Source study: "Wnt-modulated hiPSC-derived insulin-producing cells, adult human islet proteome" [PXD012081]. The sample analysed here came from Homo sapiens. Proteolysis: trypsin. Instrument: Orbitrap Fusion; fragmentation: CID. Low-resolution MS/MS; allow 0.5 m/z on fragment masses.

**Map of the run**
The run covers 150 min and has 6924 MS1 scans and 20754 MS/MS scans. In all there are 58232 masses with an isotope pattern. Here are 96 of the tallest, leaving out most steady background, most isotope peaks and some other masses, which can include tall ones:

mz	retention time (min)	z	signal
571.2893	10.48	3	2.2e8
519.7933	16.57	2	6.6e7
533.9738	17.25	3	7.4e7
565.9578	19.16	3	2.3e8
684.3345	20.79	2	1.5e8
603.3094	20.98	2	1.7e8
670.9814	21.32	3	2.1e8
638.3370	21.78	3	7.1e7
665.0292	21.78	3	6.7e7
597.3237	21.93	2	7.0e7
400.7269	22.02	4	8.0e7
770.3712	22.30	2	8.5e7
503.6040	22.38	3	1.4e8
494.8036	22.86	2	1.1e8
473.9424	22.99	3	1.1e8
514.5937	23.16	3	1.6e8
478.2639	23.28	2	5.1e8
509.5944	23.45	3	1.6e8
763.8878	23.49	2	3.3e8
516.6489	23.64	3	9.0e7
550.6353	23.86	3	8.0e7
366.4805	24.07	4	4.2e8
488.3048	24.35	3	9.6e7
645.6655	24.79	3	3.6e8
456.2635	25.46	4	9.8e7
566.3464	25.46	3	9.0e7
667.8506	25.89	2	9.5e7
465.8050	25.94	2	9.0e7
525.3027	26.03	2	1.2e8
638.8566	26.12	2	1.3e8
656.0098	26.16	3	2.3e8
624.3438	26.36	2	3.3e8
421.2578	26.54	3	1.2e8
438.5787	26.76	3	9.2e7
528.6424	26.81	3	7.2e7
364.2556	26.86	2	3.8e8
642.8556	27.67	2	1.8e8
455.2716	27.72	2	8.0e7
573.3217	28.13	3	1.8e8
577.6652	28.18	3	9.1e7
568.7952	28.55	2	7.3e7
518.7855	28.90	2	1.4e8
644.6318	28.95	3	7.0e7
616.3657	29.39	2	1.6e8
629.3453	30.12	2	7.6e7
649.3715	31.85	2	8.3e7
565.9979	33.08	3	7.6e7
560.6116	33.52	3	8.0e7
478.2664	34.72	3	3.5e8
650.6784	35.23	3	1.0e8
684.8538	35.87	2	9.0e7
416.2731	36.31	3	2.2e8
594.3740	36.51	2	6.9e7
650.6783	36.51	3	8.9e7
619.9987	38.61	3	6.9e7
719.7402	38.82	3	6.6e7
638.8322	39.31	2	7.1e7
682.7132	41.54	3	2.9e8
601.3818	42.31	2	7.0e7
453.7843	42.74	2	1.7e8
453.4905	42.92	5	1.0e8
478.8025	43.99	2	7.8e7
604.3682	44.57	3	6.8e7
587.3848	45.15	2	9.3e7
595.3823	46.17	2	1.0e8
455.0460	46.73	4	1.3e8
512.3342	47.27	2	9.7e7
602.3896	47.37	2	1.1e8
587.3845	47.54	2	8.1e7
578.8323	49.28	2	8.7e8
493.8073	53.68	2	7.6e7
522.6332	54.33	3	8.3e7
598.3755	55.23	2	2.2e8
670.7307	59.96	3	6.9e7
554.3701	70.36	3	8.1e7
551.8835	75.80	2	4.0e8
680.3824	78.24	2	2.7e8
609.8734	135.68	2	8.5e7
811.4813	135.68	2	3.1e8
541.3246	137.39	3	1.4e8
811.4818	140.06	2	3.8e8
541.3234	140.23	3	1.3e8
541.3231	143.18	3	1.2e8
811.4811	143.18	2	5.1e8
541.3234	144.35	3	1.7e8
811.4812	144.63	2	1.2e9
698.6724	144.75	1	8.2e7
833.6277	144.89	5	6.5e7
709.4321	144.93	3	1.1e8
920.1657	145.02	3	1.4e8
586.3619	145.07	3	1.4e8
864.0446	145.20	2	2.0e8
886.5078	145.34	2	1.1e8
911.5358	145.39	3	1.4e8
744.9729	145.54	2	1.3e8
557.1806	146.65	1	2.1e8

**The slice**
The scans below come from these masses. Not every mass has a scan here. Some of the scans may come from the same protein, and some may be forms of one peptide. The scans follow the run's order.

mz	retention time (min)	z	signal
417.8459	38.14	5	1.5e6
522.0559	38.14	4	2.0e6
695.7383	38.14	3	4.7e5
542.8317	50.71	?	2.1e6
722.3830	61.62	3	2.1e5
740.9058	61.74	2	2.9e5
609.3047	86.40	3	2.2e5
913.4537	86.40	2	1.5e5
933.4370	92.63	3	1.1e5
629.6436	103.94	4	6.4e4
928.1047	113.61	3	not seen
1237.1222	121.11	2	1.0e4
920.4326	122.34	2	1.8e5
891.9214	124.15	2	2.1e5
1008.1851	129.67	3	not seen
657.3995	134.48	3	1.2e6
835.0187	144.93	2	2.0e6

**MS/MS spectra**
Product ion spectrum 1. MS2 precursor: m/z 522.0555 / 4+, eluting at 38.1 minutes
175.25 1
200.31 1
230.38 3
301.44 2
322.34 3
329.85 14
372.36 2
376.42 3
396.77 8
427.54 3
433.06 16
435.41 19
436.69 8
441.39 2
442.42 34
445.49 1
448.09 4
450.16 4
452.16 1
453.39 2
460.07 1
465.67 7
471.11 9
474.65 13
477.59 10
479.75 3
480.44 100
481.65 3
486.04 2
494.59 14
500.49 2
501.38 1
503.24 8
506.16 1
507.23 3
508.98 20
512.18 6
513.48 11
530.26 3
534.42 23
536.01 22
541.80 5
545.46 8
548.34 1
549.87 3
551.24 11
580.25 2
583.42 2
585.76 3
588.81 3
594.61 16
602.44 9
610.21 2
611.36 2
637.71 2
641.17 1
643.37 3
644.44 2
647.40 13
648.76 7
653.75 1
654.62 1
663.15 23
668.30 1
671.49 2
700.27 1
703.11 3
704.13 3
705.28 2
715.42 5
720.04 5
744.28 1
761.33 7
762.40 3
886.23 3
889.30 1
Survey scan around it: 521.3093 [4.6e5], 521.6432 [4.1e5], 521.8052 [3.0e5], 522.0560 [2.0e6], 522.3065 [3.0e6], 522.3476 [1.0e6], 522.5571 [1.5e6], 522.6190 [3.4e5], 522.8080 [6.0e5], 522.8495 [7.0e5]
Ranked matches:
1. (tmt)-K(tmt)REDAEHNLVLFR, confident
Source protein: Peripherin (PRPH, P41219)
Annotation: y(2) = 322.34, y(3) = 435.41, y(4) = 534.42, y(5) = 647.40, y(9)^2+ = 549.87, b(6)^2+ = 594.61, b(6)^3+ = 396.77, b(7)^3+ = 442.42, b(8)^2+ = 720.04, b(8)^3+ = 480.44, b(10)^3+ = 551.24, b(4)^2+ or y(12)-H2O^3+ = 494.59, b(7)^2+ or y(11)-H2O^2+ = 663.15

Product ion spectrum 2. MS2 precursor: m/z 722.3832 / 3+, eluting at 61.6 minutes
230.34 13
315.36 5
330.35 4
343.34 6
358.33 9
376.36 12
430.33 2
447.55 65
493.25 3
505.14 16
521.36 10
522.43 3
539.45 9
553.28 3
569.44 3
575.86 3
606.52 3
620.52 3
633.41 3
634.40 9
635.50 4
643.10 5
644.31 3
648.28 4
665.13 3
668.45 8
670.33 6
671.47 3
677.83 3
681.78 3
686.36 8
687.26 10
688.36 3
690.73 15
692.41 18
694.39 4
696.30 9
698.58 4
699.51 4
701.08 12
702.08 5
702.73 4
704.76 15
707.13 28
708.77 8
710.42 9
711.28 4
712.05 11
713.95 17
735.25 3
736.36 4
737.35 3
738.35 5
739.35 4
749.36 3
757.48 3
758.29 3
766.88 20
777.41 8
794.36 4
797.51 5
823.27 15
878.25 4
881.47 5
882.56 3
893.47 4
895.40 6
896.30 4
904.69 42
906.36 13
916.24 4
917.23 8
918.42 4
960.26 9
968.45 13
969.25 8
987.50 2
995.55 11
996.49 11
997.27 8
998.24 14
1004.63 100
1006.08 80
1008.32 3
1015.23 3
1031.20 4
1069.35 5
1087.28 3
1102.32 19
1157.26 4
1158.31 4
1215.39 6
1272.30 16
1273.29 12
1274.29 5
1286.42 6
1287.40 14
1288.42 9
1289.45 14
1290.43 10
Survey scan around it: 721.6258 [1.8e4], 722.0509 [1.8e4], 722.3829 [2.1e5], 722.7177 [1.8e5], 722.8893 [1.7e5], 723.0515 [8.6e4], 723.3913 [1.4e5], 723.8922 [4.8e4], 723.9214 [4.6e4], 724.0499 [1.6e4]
Ranked matches:
1. (tmt)-QYIC(cam)SFEDC(cam)K(tmt)K(tmt), confident
Source protein: Transcription factor IIIA (GTF3A, Q92664)
Annotation: y(1) = 376.36, y(3) = 893.47, y(3)^2+ = 447.55, y(5)^2+ = 569.44, y(6)^2+ = 643.10, y(7)^2+ = 686.36, y(8)^2+ = 766.88, y(9)^2+ = 823.27, y(10)^2+ = 904.69, b(2) = 521.36, b(3) = 634.40, b(4) = 794.36, b(5) = 881.47, b(4)-NH3 = 777.41, a(2) = 493.25, b(1) or y(1)-H2O = 358.33, b(2) iso1 = 522.43, b(3) iso1 = 635.50, b(5) iso1 = 882.56

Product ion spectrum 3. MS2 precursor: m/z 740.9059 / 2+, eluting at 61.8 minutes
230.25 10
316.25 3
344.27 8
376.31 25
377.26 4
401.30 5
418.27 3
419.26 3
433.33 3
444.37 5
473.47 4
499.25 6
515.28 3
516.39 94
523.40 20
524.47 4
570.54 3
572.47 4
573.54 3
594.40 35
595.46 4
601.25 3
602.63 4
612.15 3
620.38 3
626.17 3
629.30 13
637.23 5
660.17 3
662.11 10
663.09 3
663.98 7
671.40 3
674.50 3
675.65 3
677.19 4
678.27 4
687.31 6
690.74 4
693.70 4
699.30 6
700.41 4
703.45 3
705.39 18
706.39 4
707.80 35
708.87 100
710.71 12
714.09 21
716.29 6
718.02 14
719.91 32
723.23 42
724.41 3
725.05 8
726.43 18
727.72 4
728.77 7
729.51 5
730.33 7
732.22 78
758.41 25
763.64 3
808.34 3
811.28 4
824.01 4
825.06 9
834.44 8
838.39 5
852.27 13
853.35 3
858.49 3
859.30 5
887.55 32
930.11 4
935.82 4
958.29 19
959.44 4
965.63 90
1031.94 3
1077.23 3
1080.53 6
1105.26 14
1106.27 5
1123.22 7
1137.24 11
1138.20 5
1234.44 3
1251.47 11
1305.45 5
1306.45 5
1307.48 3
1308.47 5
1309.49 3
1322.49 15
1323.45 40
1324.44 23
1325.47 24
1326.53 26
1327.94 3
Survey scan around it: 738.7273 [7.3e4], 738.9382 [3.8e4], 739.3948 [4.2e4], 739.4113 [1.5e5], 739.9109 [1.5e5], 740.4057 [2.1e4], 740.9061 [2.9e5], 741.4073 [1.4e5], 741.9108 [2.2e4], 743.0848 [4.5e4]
Ranked matches:
1. (tmt)-NGDLEEAFK(tmt), confident
Source protein: DNA excision repair protein ERCC-6-like (ERCC6L, Q2NKX8)
Annotation: y(1) = 376.31, y(2) = 523.40, y(3) = 594.40, y(4) = 723.23, y(5) = 852.27, y(6) = 965.63, y(7) = 1080.53, b(1) = 344.27, b(2) = 401.30, b(3) = 516.39, b(4) = 629.30, b(5) = 758.41, b(6) = 887.55, b(7) = 958.29, y(4)-H2O = 705.39, y(5)-H2O = 834.44, b(3)-NH3 = 499.25, a(1) = 316.25, prec-H2O^2+ = 732.22, y(1) iso1 = 377.26, y(2) iso1 = 524.47, y(3) iso1 = 595.46, y(4) iso1 = 724.41, y(5) iso1 = 853.35, b(7) iso1 = 959.44

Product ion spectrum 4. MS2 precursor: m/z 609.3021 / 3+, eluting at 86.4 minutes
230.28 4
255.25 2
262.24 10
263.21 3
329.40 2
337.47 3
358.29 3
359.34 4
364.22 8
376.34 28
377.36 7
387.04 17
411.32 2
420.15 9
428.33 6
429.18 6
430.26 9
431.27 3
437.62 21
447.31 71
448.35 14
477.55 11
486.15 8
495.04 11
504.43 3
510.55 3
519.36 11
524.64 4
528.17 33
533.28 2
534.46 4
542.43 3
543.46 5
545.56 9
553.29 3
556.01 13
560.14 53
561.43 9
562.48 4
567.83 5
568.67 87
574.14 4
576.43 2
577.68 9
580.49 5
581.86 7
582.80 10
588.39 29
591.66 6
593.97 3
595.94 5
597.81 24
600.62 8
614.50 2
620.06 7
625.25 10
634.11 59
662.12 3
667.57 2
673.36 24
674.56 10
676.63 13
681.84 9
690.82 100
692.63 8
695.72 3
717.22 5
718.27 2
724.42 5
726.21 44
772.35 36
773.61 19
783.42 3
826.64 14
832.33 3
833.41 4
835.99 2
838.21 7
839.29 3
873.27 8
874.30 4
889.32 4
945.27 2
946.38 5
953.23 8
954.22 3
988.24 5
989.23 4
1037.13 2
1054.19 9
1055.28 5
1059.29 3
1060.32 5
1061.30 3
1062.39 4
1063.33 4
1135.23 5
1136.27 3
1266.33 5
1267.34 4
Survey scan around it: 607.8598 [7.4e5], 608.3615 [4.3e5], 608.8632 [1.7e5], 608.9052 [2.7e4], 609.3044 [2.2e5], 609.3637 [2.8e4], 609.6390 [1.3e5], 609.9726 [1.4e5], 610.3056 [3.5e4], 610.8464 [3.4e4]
Ranked matches:
1. (tmt)-SLDQVTDM(ox)MIANSR, fairly confident
Source protein: Partitioning defective 6 homolog beta (PARD6B, Q9BYG5)
Annotation: y(2) = 262.24, y(3) = 376.34, y(4) = 447.31, y(5) = 560.14, y(7)^2+ = 420.15, y(8)^2+ = 477.55, y(9)^2+ = 528.17, y(10)^2+ = 577.68, b(3) = 545.56, b(4) = 673.36, b(5) = 772.35, b(5)^2+ = 387.04, b(7)^2+ = 495.04, b(8)^2+ = 568.67, b(9)^2+ = 634.11, b(10)^2+ = 690.82, b(11)^2+ = 726.21, b(13)^2+ = 826.64, b(2) or y(4)-NH3 = 430.26, y(3) iso1 = 377.36, y(4) iso1 = 448.35, b(4) iso1 = 674.56

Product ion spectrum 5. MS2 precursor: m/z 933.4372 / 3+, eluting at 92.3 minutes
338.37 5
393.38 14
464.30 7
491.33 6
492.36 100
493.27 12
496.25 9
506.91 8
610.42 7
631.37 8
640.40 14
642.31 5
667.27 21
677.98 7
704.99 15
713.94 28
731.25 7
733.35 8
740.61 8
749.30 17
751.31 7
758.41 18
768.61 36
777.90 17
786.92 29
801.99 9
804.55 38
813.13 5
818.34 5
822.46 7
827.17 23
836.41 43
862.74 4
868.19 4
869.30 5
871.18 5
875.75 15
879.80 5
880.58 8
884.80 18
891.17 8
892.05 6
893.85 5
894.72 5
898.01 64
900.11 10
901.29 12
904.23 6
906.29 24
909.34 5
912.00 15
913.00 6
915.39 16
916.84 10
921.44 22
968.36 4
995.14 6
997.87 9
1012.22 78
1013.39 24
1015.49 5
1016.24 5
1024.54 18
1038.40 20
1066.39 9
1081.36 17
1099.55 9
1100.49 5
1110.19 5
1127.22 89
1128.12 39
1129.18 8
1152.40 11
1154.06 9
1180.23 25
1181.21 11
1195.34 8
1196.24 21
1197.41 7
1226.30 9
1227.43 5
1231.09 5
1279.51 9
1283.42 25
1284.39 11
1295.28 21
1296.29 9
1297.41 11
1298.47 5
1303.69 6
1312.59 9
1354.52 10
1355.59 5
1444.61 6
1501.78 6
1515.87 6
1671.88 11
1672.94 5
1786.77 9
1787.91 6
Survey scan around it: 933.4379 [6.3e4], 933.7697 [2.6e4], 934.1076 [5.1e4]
Ranked matches:
1. (tmt)-YVPGSASM(ox)GTTM(ox)AGVDPFTGNSAYR, confident
Source protein: Phospholipase A-2-activating protein (PLAA, Q9Y263)
Annotation: y(4) = 496.25, y(6) = 667.27, y(8) = 915.39, y(9) = 1012.22, y(10) = 1127.22, y(11) = 1226.30, y(12) = 1283.42, y(12)^2+ = 642.31, y(13) = 1354.52, y(13)^2+ = 677.98, y(15)^2+ = 801.99, y(19)^2+ = 997.87, y(23)^2+ = 1154.06, b(2) = 492.36, b(5) = 733.35, b(6) = 804.55, b(8) = 1038.40, b(11) = 1297.41, b(12) = 1444.61, b(13)^2+ = 758.41, b(14)^2+ = 786.92, b(15) = 1671.88, b(15)^2+ = 836.41, b(16) = 1786.77, b(16)^2+ = 893.85, b(19)^2+ = 1066.39, b(21)^2+ = 1152.40, b(23)^2+ = 1231.09, b(24)^2+ = 1312.59, y(20)-H2O^2+ = 1024.54, b(11)-H2O = 1279.51, b(12)-H2O^2+ = 713.94, b(13)-H2O^2+ = 749.30, b(14)-H2O^2+ = 777.90, b(16)-H2O^2+ = 884.80, b(24)-H2O^2+ = 1303.69, a(2) = 464.30, y(7) or b(21)^3+ = 768.61, b(2) iso1 = 493.27, y(9) iso1 = 1013.39, y(10) iso1 = 1128.12, y(11) iso1 = 1227.43, y(12) iso1 = 1284.39, b(11) iso1 = 1298.47, y(13) iso1 = 1355.59, b(15) iso1 = 1672.94, b(16) iso1 = 1787.91

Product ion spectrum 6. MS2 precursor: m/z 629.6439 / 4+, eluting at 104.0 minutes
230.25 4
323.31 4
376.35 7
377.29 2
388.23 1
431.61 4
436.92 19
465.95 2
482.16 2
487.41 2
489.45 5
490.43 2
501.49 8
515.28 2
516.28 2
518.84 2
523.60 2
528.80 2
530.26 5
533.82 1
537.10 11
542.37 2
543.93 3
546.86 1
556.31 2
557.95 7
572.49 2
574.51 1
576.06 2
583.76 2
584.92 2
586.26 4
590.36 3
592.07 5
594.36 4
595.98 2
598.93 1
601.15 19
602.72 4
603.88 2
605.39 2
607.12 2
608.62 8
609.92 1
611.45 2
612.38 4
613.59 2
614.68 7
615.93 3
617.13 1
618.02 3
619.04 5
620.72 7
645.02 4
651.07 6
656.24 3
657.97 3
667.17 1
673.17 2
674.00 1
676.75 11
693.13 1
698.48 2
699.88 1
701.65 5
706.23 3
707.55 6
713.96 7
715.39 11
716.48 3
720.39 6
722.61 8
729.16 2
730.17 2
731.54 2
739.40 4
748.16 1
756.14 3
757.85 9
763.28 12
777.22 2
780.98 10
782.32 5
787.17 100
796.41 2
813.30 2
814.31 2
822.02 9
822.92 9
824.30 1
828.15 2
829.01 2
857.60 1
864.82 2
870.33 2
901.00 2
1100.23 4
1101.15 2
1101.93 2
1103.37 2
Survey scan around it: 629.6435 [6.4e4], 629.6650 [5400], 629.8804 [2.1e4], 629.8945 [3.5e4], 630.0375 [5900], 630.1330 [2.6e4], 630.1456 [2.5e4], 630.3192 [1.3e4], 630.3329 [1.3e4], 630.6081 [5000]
Ranked matches:
1. (tmt)-AVK(tmt)DELLSEK(tmt)PEIK(tmt), confident
Source protein: Nuclear factor 1 B-type (NFIB, O00712)
Annotation: y(1) = 376.35, y(2) = 489.45, y(4) = 715.39, y(5)^2+ = 537.10, y(7)^2+ = 645.02, y(8)^2+ = 701.65, b(4)^2+ = 436.92, b(5)^2+ = 501.49, b(7)^2+ = 614.68, b(8)^2+ = 657.97, b(9)^2+ = 722.61, b(12)^3+ = 676.75, y(9)^2+ or b(3) = 757.85, y(1) iso1 = 377.29, y(4) iso1 = 716.48

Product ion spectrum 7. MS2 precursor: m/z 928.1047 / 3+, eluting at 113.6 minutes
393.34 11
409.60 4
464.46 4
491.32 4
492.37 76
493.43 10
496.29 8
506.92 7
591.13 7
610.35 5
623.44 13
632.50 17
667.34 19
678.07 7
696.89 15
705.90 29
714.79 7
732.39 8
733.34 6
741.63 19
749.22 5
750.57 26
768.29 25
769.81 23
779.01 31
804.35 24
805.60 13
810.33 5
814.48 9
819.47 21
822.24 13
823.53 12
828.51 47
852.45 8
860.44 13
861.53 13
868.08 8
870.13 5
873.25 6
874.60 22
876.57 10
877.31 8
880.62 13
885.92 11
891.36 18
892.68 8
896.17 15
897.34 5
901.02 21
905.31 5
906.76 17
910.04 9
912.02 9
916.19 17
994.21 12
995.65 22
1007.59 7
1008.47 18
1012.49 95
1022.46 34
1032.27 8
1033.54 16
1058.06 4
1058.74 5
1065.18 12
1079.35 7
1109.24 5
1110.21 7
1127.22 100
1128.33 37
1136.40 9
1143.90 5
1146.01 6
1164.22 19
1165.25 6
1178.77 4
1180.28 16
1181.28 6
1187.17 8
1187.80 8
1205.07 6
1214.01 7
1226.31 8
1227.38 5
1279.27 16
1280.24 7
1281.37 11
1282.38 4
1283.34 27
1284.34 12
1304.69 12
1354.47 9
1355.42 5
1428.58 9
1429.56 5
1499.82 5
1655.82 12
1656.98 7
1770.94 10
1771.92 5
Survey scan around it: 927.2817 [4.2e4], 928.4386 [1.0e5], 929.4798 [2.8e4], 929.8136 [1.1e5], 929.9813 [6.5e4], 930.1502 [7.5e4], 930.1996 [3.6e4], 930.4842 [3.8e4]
Relative to scan 5, this peptide measures about 16.00 Da lighter. Recurring here: that scan's y(4), y(6), y(9), y(10), y(11), y(12), y(13) and y(13)^2+. Moved by the same mass, divided by the ion's charge: that scan's b(8) to 1022.46, b(11) to 1281.37, b(12) to 1428.58, b(13)^2+ to 750.57, b(14)^2+ to 779.01.
Ranked matches:
1. (tmt)-YVPGSASMGTTM(ox)AGVDPFTGNSAYR, confident
Source protein: Phospholipase A-2-activating protein (PLAA, Q9Y263)
Annotation: y(4) = 496.29, y(5) = 610.35, y(6) = 667.34, y(7) = 768.29, y(9) = 1012.49, y(9)^2+ = 506.92, y(10) = 1127.22, y(11) = 1226.31, y(12) = 1283.34, y(13) = 1354.47, y(13)^2+ = 678.07, y(16)^2+ = 852.45, y(23)^2+ = 1146.01, b(1) = 393.34, b(2) = 492.37, b(6) = 804.35, b(7) = 891.36, b(8) = 1022.46, b(9) = 1079.35, b(11) = 1281.37, b(12) = 1428.58, b(12)^2+ = 714.79, b(13) = 1499.82, b(13)^2+ = 750.57, b(14)^2+ = 779.01, b(15) = 1655.82, b(15)^2+ = 828.51, b(16) = 1770.94, b(16)^2+ = 885.92, b(18)^2+ = 1008.47, b(21)^2+ = 1143.90, b(24)^2+ = 1304.69, b(12)-H2O^2+ = 705.90, b(14)-H2O^2+ = 769.81, b(15)-H2O^2+ = 819.47, b(23)-H2O^2+ = 1214.01, b(2) iso1 = 493.43, y(10) iso1 = 1128.33, y(11) iso1 = 1227.38, b(11) iso1 = 1282.38, y(12) iso1 = 1284.34, y(13) iso1 = 1355.42, b(12) iso1 = 1429.56, b(15) iso1 = 1656.98, b(16) iso1 = 1771.92

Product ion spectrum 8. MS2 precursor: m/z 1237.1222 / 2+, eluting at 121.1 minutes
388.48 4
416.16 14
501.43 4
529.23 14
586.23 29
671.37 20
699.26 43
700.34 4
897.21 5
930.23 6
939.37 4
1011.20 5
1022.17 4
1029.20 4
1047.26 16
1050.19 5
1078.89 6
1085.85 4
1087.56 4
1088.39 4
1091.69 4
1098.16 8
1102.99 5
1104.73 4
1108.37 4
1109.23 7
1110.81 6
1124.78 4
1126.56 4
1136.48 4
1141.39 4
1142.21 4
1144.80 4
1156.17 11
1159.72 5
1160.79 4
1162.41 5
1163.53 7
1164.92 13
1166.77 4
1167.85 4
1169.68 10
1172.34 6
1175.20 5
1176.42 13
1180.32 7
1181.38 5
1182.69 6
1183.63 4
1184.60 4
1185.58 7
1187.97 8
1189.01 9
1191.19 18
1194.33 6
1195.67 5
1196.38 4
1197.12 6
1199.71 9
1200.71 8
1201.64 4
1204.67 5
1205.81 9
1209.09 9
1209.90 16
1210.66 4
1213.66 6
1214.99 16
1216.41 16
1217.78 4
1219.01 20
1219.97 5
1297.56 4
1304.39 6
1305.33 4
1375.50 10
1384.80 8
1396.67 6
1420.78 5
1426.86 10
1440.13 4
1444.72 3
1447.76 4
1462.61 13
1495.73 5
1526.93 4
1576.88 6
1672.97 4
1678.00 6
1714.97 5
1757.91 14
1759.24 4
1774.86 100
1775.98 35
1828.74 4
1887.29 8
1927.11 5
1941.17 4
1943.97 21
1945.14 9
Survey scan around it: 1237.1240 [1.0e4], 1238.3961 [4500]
Ranked matches:
1. (tmt)-WIGLPTNSAQEC(cam)QNLEVER, confident
Source protein: Transcription factor Dp-1 (TFDP1, Q14186)
Annotation: y(8) = 1047.26, y(9) = 1176.42, y(10) = 1304.39, y(11) = 1375.50, y(12) = 1462.61, y(15) = 1774.86, b(1) = 416.16, b(2) = 529.23, b(3) = 586.23, b(4) = 699.26, b(9) = 1169.68, b(10) = 1297.56, b(11) = 1426.86, b(14) = 1828.74, a(4) = 671.37, b(4) iso1 = 700.34, y(10) iso1 = 1305.33, y(15) iso1 = 1775.98

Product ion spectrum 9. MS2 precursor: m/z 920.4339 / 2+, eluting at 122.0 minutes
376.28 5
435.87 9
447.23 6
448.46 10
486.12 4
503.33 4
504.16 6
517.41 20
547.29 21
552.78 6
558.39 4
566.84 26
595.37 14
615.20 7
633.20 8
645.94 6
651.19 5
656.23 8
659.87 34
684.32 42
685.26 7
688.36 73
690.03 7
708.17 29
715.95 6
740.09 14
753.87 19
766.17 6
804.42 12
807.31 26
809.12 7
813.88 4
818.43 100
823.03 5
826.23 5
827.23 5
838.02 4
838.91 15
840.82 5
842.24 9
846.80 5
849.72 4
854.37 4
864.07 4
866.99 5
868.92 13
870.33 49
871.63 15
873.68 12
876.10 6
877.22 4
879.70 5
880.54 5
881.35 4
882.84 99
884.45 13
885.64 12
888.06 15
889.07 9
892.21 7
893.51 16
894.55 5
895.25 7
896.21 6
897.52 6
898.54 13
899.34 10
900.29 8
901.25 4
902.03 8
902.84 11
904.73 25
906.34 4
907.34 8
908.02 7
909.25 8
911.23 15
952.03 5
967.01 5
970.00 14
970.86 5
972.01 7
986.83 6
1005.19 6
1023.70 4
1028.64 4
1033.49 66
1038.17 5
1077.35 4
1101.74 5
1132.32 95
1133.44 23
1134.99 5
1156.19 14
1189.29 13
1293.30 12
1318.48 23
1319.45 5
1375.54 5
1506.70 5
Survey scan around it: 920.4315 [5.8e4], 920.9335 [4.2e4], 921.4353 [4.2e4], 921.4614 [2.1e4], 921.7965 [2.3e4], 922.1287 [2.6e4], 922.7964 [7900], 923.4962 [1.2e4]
Ranked matches:
1. (tmt)-AFVHWYVGEGMEEG, confident
Source protein: Tubulin alpha-1A chain (TUBA1A, Q71U36) (or a close relative)
Annotation: y(6) = 651.19, y(7) = 708.17, y(8) = 807.31, y(10) = 1156.19, y(11) = 1293.30, b(3) = 547.29, b(4) = 684.32, b(5) = 870.33, b(6) = 1033.49, b(7) = 1132.32, b(7)^2+ = 566.84, b(8) = 1189.29, b(8)^2+ = 595.37, b(9) = 1318.48, b(9)^2+ = 659.87, b(10) = 1375.54, b(10)^2+ = 688.36, b(11) = 1506.70, b(11)^2+ = 753.87, b(12)^2+ = 818.43, b(13)^2+ = 882.84, y(5)-H2O = 504.16, y(6)-H2O = 633.20, a(4) = 656.23, a(5) = 842.24, prec-H2O^2+ = 911.23, b(4) iso1 = 685.26, b(7) iso1 = 1133.44, b(9) iso1 = 1319.45

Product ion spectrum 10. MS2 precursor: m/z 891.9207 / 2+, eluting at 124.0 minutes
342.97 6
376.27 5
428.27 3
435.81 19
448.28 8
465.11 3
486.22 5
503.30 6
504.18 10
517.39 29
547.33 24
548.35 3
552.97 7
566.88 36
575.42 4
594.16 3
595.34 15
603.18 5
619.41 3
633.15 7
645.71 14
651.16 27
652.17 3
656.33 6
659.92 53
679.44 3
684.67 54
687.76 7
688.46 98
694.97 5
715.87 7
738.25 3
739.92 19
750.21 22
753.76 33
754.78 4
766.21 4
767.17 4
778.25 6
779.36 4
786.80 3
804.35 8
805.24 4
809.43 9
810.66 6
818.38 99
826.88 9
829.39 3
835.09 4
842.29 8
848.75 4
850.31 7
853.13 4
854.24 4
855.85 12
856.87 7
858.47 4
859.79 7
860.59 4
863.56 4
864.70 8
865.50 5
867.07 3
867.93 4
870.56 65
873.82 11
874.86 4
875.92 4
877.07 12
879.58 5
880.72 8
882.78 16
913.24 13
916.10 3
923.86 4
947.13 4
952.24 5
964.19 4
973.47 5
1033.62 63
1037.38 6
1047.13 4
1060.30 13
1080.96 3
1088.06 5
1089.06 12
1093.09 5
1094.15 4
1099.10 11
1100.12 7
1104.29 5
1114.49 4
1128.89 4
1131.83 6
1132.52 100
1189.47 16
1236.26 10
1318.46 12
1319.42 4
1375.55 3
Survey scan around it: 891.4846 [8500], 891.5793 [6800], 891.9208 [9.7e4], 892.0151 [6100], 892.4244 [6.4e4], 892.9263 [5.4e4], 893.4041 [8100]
Against scan 9, this peptide measures about 57.03 Da lighter. Recurring here: scan 9's b(8), b(8)^2+, b(9), b(9)^2+, b(10), b(10)^2+, b(11)^2+ and b(12)^2+. Shifted by that mass: that scan's y(6) to 594.16 (y(5) here), y(7) to 651.16 (y(6) here), y(8) to 750.21 (y(7) here), y(11) to 1236.26 (y(10) here).
Ranked matches:
1. (tmt)-AFVHWYVGEGMEE, confident
Source protein: Tubulin alpha-1A chain (TUBA1A, Q71U36) (or a close relative)
Annotation: y(4) = 465.11, y(5) = 594.16, y(6) = 651.16, y(7) = 750.21, y(8) = 913.24, y(10) = 1236.26, b(2) = 448.28, b(3) = 547.33, b(5) = 870.56, b(6) = 1033.62, b(6)^2+ = 517.39, b(7) = 1132.52, b(7)^2+ = 566.88, b(8) = 1189.47, b(8)^2+ = 595.34, b(9) = 1318.46, b(9)^2+ = 659.92, b(10) = 1375.55, b(10)^2+ = 688.46, b(11)^2+ = 753.76, b(12)^2+ = 818.38, y(6)-H2O = 633.15, b(7)-H2O = 1114.49, a(4) = 656.33, prec-H2O^2+ = 882.78, b(3) iso1 = 548.35, y(6) iso1 = 652.17, b(9) iso1 = 1319.42

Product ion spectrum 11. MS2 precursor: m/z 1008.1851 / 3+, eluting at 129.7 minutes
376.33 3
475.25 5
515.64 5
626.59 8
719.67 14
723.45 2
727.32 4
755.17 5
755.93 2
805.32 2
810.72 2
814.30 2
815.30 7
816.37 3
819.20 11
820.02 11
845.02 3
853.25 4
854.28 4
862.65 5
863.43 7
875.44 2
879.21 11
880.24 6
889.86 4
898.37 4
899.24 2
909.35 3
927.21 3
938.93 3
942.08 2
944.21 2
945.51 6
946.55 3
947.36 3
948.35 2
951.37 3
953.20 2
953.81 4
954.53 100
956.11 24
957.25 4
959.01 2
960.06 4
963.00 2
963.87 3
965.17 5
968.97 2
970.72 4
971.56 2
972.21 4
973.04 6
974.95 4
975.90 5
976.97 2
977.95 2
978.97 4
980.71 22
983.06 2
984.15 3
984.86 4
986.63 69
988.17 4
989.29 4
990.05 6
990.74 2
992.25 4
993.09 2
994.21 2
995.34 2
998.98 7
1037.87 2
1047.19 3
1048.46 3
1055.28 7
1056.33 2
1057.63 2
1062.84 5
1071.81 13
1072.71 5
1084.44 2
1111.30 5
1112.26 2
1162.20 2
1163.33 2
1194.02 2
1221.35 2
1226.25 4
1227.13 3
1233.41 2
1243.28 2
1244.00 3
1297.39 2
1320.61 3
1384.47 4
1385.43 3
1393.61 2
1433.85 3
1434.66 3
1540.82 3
Ranked matches:
1. (tmt)-K(tmt)GPPLGGGEGEAESADTMPFVM(ox)LTR as its M+1 isotope, fairly confident
2. (tmt)-K(tmt)GPPLGGGEGEAESADTM(ox)PFVMLTR as its M+1 isotope, doubtful
Source protein: Regulator of nonsense transcripts 2 (UPF2, Q9HAU5)
Annotation for the leading candidate: y(7) = 879.21, y(18)^2+ = 978.97, b(11)^2+ = 719.67, b(13)^2+ = 819.20, b(16)^2+ = 956.11, b(18)^2+ = 1071.81, b(3)-H2O = 723.45, a(6) = 980.71, y(7) iso1 = 880.24

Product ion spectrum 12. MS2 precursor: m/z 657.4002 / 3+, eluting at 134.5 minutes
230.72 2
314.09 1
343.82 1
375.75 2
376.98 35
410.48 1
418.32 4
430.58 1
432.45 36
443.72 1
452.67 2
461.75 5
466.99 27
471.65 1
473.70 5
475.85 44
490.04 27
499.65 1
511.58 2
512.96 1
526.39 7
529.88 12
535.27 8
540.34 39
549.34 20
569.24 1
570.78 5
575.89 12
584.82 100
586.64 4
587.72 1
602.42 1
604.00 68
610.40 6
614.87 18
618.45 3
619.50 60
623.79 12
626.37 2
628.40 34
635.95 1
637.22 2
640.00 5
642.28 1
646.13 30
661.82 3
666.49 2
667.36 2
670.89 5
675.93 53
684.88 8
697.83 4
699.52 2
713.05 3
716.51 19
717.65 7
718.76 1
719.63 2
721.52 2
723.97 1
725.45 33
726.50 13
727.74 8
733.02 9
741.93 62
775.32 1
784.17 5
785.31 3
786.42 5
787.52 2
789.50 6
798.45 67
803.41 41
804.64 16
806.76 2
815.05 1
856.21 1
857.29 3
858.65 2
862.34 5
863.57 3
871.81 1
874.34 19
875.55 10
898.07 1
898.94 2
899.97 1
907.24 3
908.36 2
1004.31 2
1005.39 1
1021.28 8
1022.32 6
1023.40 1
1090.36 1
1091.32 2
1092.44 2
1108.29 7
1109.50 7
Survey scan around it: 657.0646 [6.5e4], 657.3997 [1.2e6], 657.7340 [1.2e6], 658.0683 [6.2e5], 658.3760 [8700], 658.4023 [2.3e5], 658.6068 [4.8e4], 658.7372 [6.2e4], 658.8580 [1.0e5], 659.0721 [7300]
Ranked matches:
1. (tmt)-ISVPVHSFASLNIK(tmt), confident
Source protein: Peripherin (PRPH, P41219)
Annotation: y(4) = 716.51, y(5) = 803.41, y(6) = 874.34, y(9)^2+ = 623.79, b(4) = 626.37, b(5) = 725.45, b(6) = 862.34, b(9)^2+ = 584.82, b(11)^2+ = 684.88, b(13)^2+ = 798.45, y(5)-NH3 = 786.42, y(4) iso1 = 717.65, b(5) iso1 = 726.50, y(5)-NH3 iso1 = 787.52

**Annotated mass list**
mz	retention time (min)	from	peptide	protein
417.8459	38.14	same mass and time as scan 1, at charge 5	(tmt)-K(tmt)REDAEHNLVLFR	PRPH
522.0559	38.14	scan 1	(tmt)-K(tmt)REDAEHNLVLFR	PRPH
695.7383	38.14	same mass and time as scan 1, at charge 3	(tmt)-K(tmt)REDAEHNLVLFR	PRPH
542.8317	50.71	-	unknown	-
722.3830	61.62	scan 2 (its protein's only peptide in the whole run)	(tmt)-QYIC(cam)SFEDC(cam)K(tmt)K(tmt)	GTF3A (rests on one peptide)
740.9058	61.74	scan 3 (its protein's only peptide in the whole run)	(tmt)-NGDLEEAFK(tmt)	ERCC6L (rests on one peptide)
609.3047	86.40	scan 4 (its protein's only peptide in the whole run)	(tmt)-SLDQVTDM(ox)MIANSR	PARD6B (rests on one peptide)
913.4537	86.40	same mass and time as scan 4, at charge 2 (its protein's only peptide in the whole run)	(tmt)-SLDQVTDM(ox)MIANSR	PARD6B (rests on one peptide)
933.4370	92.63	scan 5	(tmt)-YVPGSASM(ox)GTTM(ox)AGVDPFTGNSAYR	PLAA
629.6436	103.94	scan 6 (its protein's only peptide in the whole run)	(tmt)-AVK(tmt)DELLSEK(tmt)PEIK(tmt)	NFIB (rests on one peptide)
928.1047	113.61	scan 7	(tmt)-YVPGSASMGTTM(ox)AGVDPFTGNSAYR	PLAA
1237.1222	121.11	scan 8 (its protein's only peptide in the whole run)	(tmt)-WIGLPTNSAQEC(cam)QNLEVER	TFDP1 (rests on one peptide)
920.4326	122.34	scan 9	(tmt)-AFVHWYVGEGMEEG	TUBA1A (or a close relative)
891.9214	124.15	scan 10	(tmt)-AFVHWYVGEGMEE	TUBA1A (or a close relative)
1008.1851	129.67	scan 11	(tmt)-K(tmt)GPPLGGGEGEAESADTMPFVM(ox)LTR as its M+1 isotope (site uncertain)	UPF2
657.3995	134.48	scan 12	(tmt)-ISVPVHSFASLNIK(tmt)	PRPH
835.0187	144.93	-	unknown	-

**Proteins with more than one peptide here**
- Scans 1 and 12: 2 peptides of Peripherin (PRPH, P41219). These scans cover residues 189-201 and 407-420 of its 470 residues.
- Scans 9 and 10: 2 peptides of Tubulin alpha-1A chain (TUBA1A, Q71U36). These scans cover residues 403-416 of its 451 residues. Each could also come from a close relative.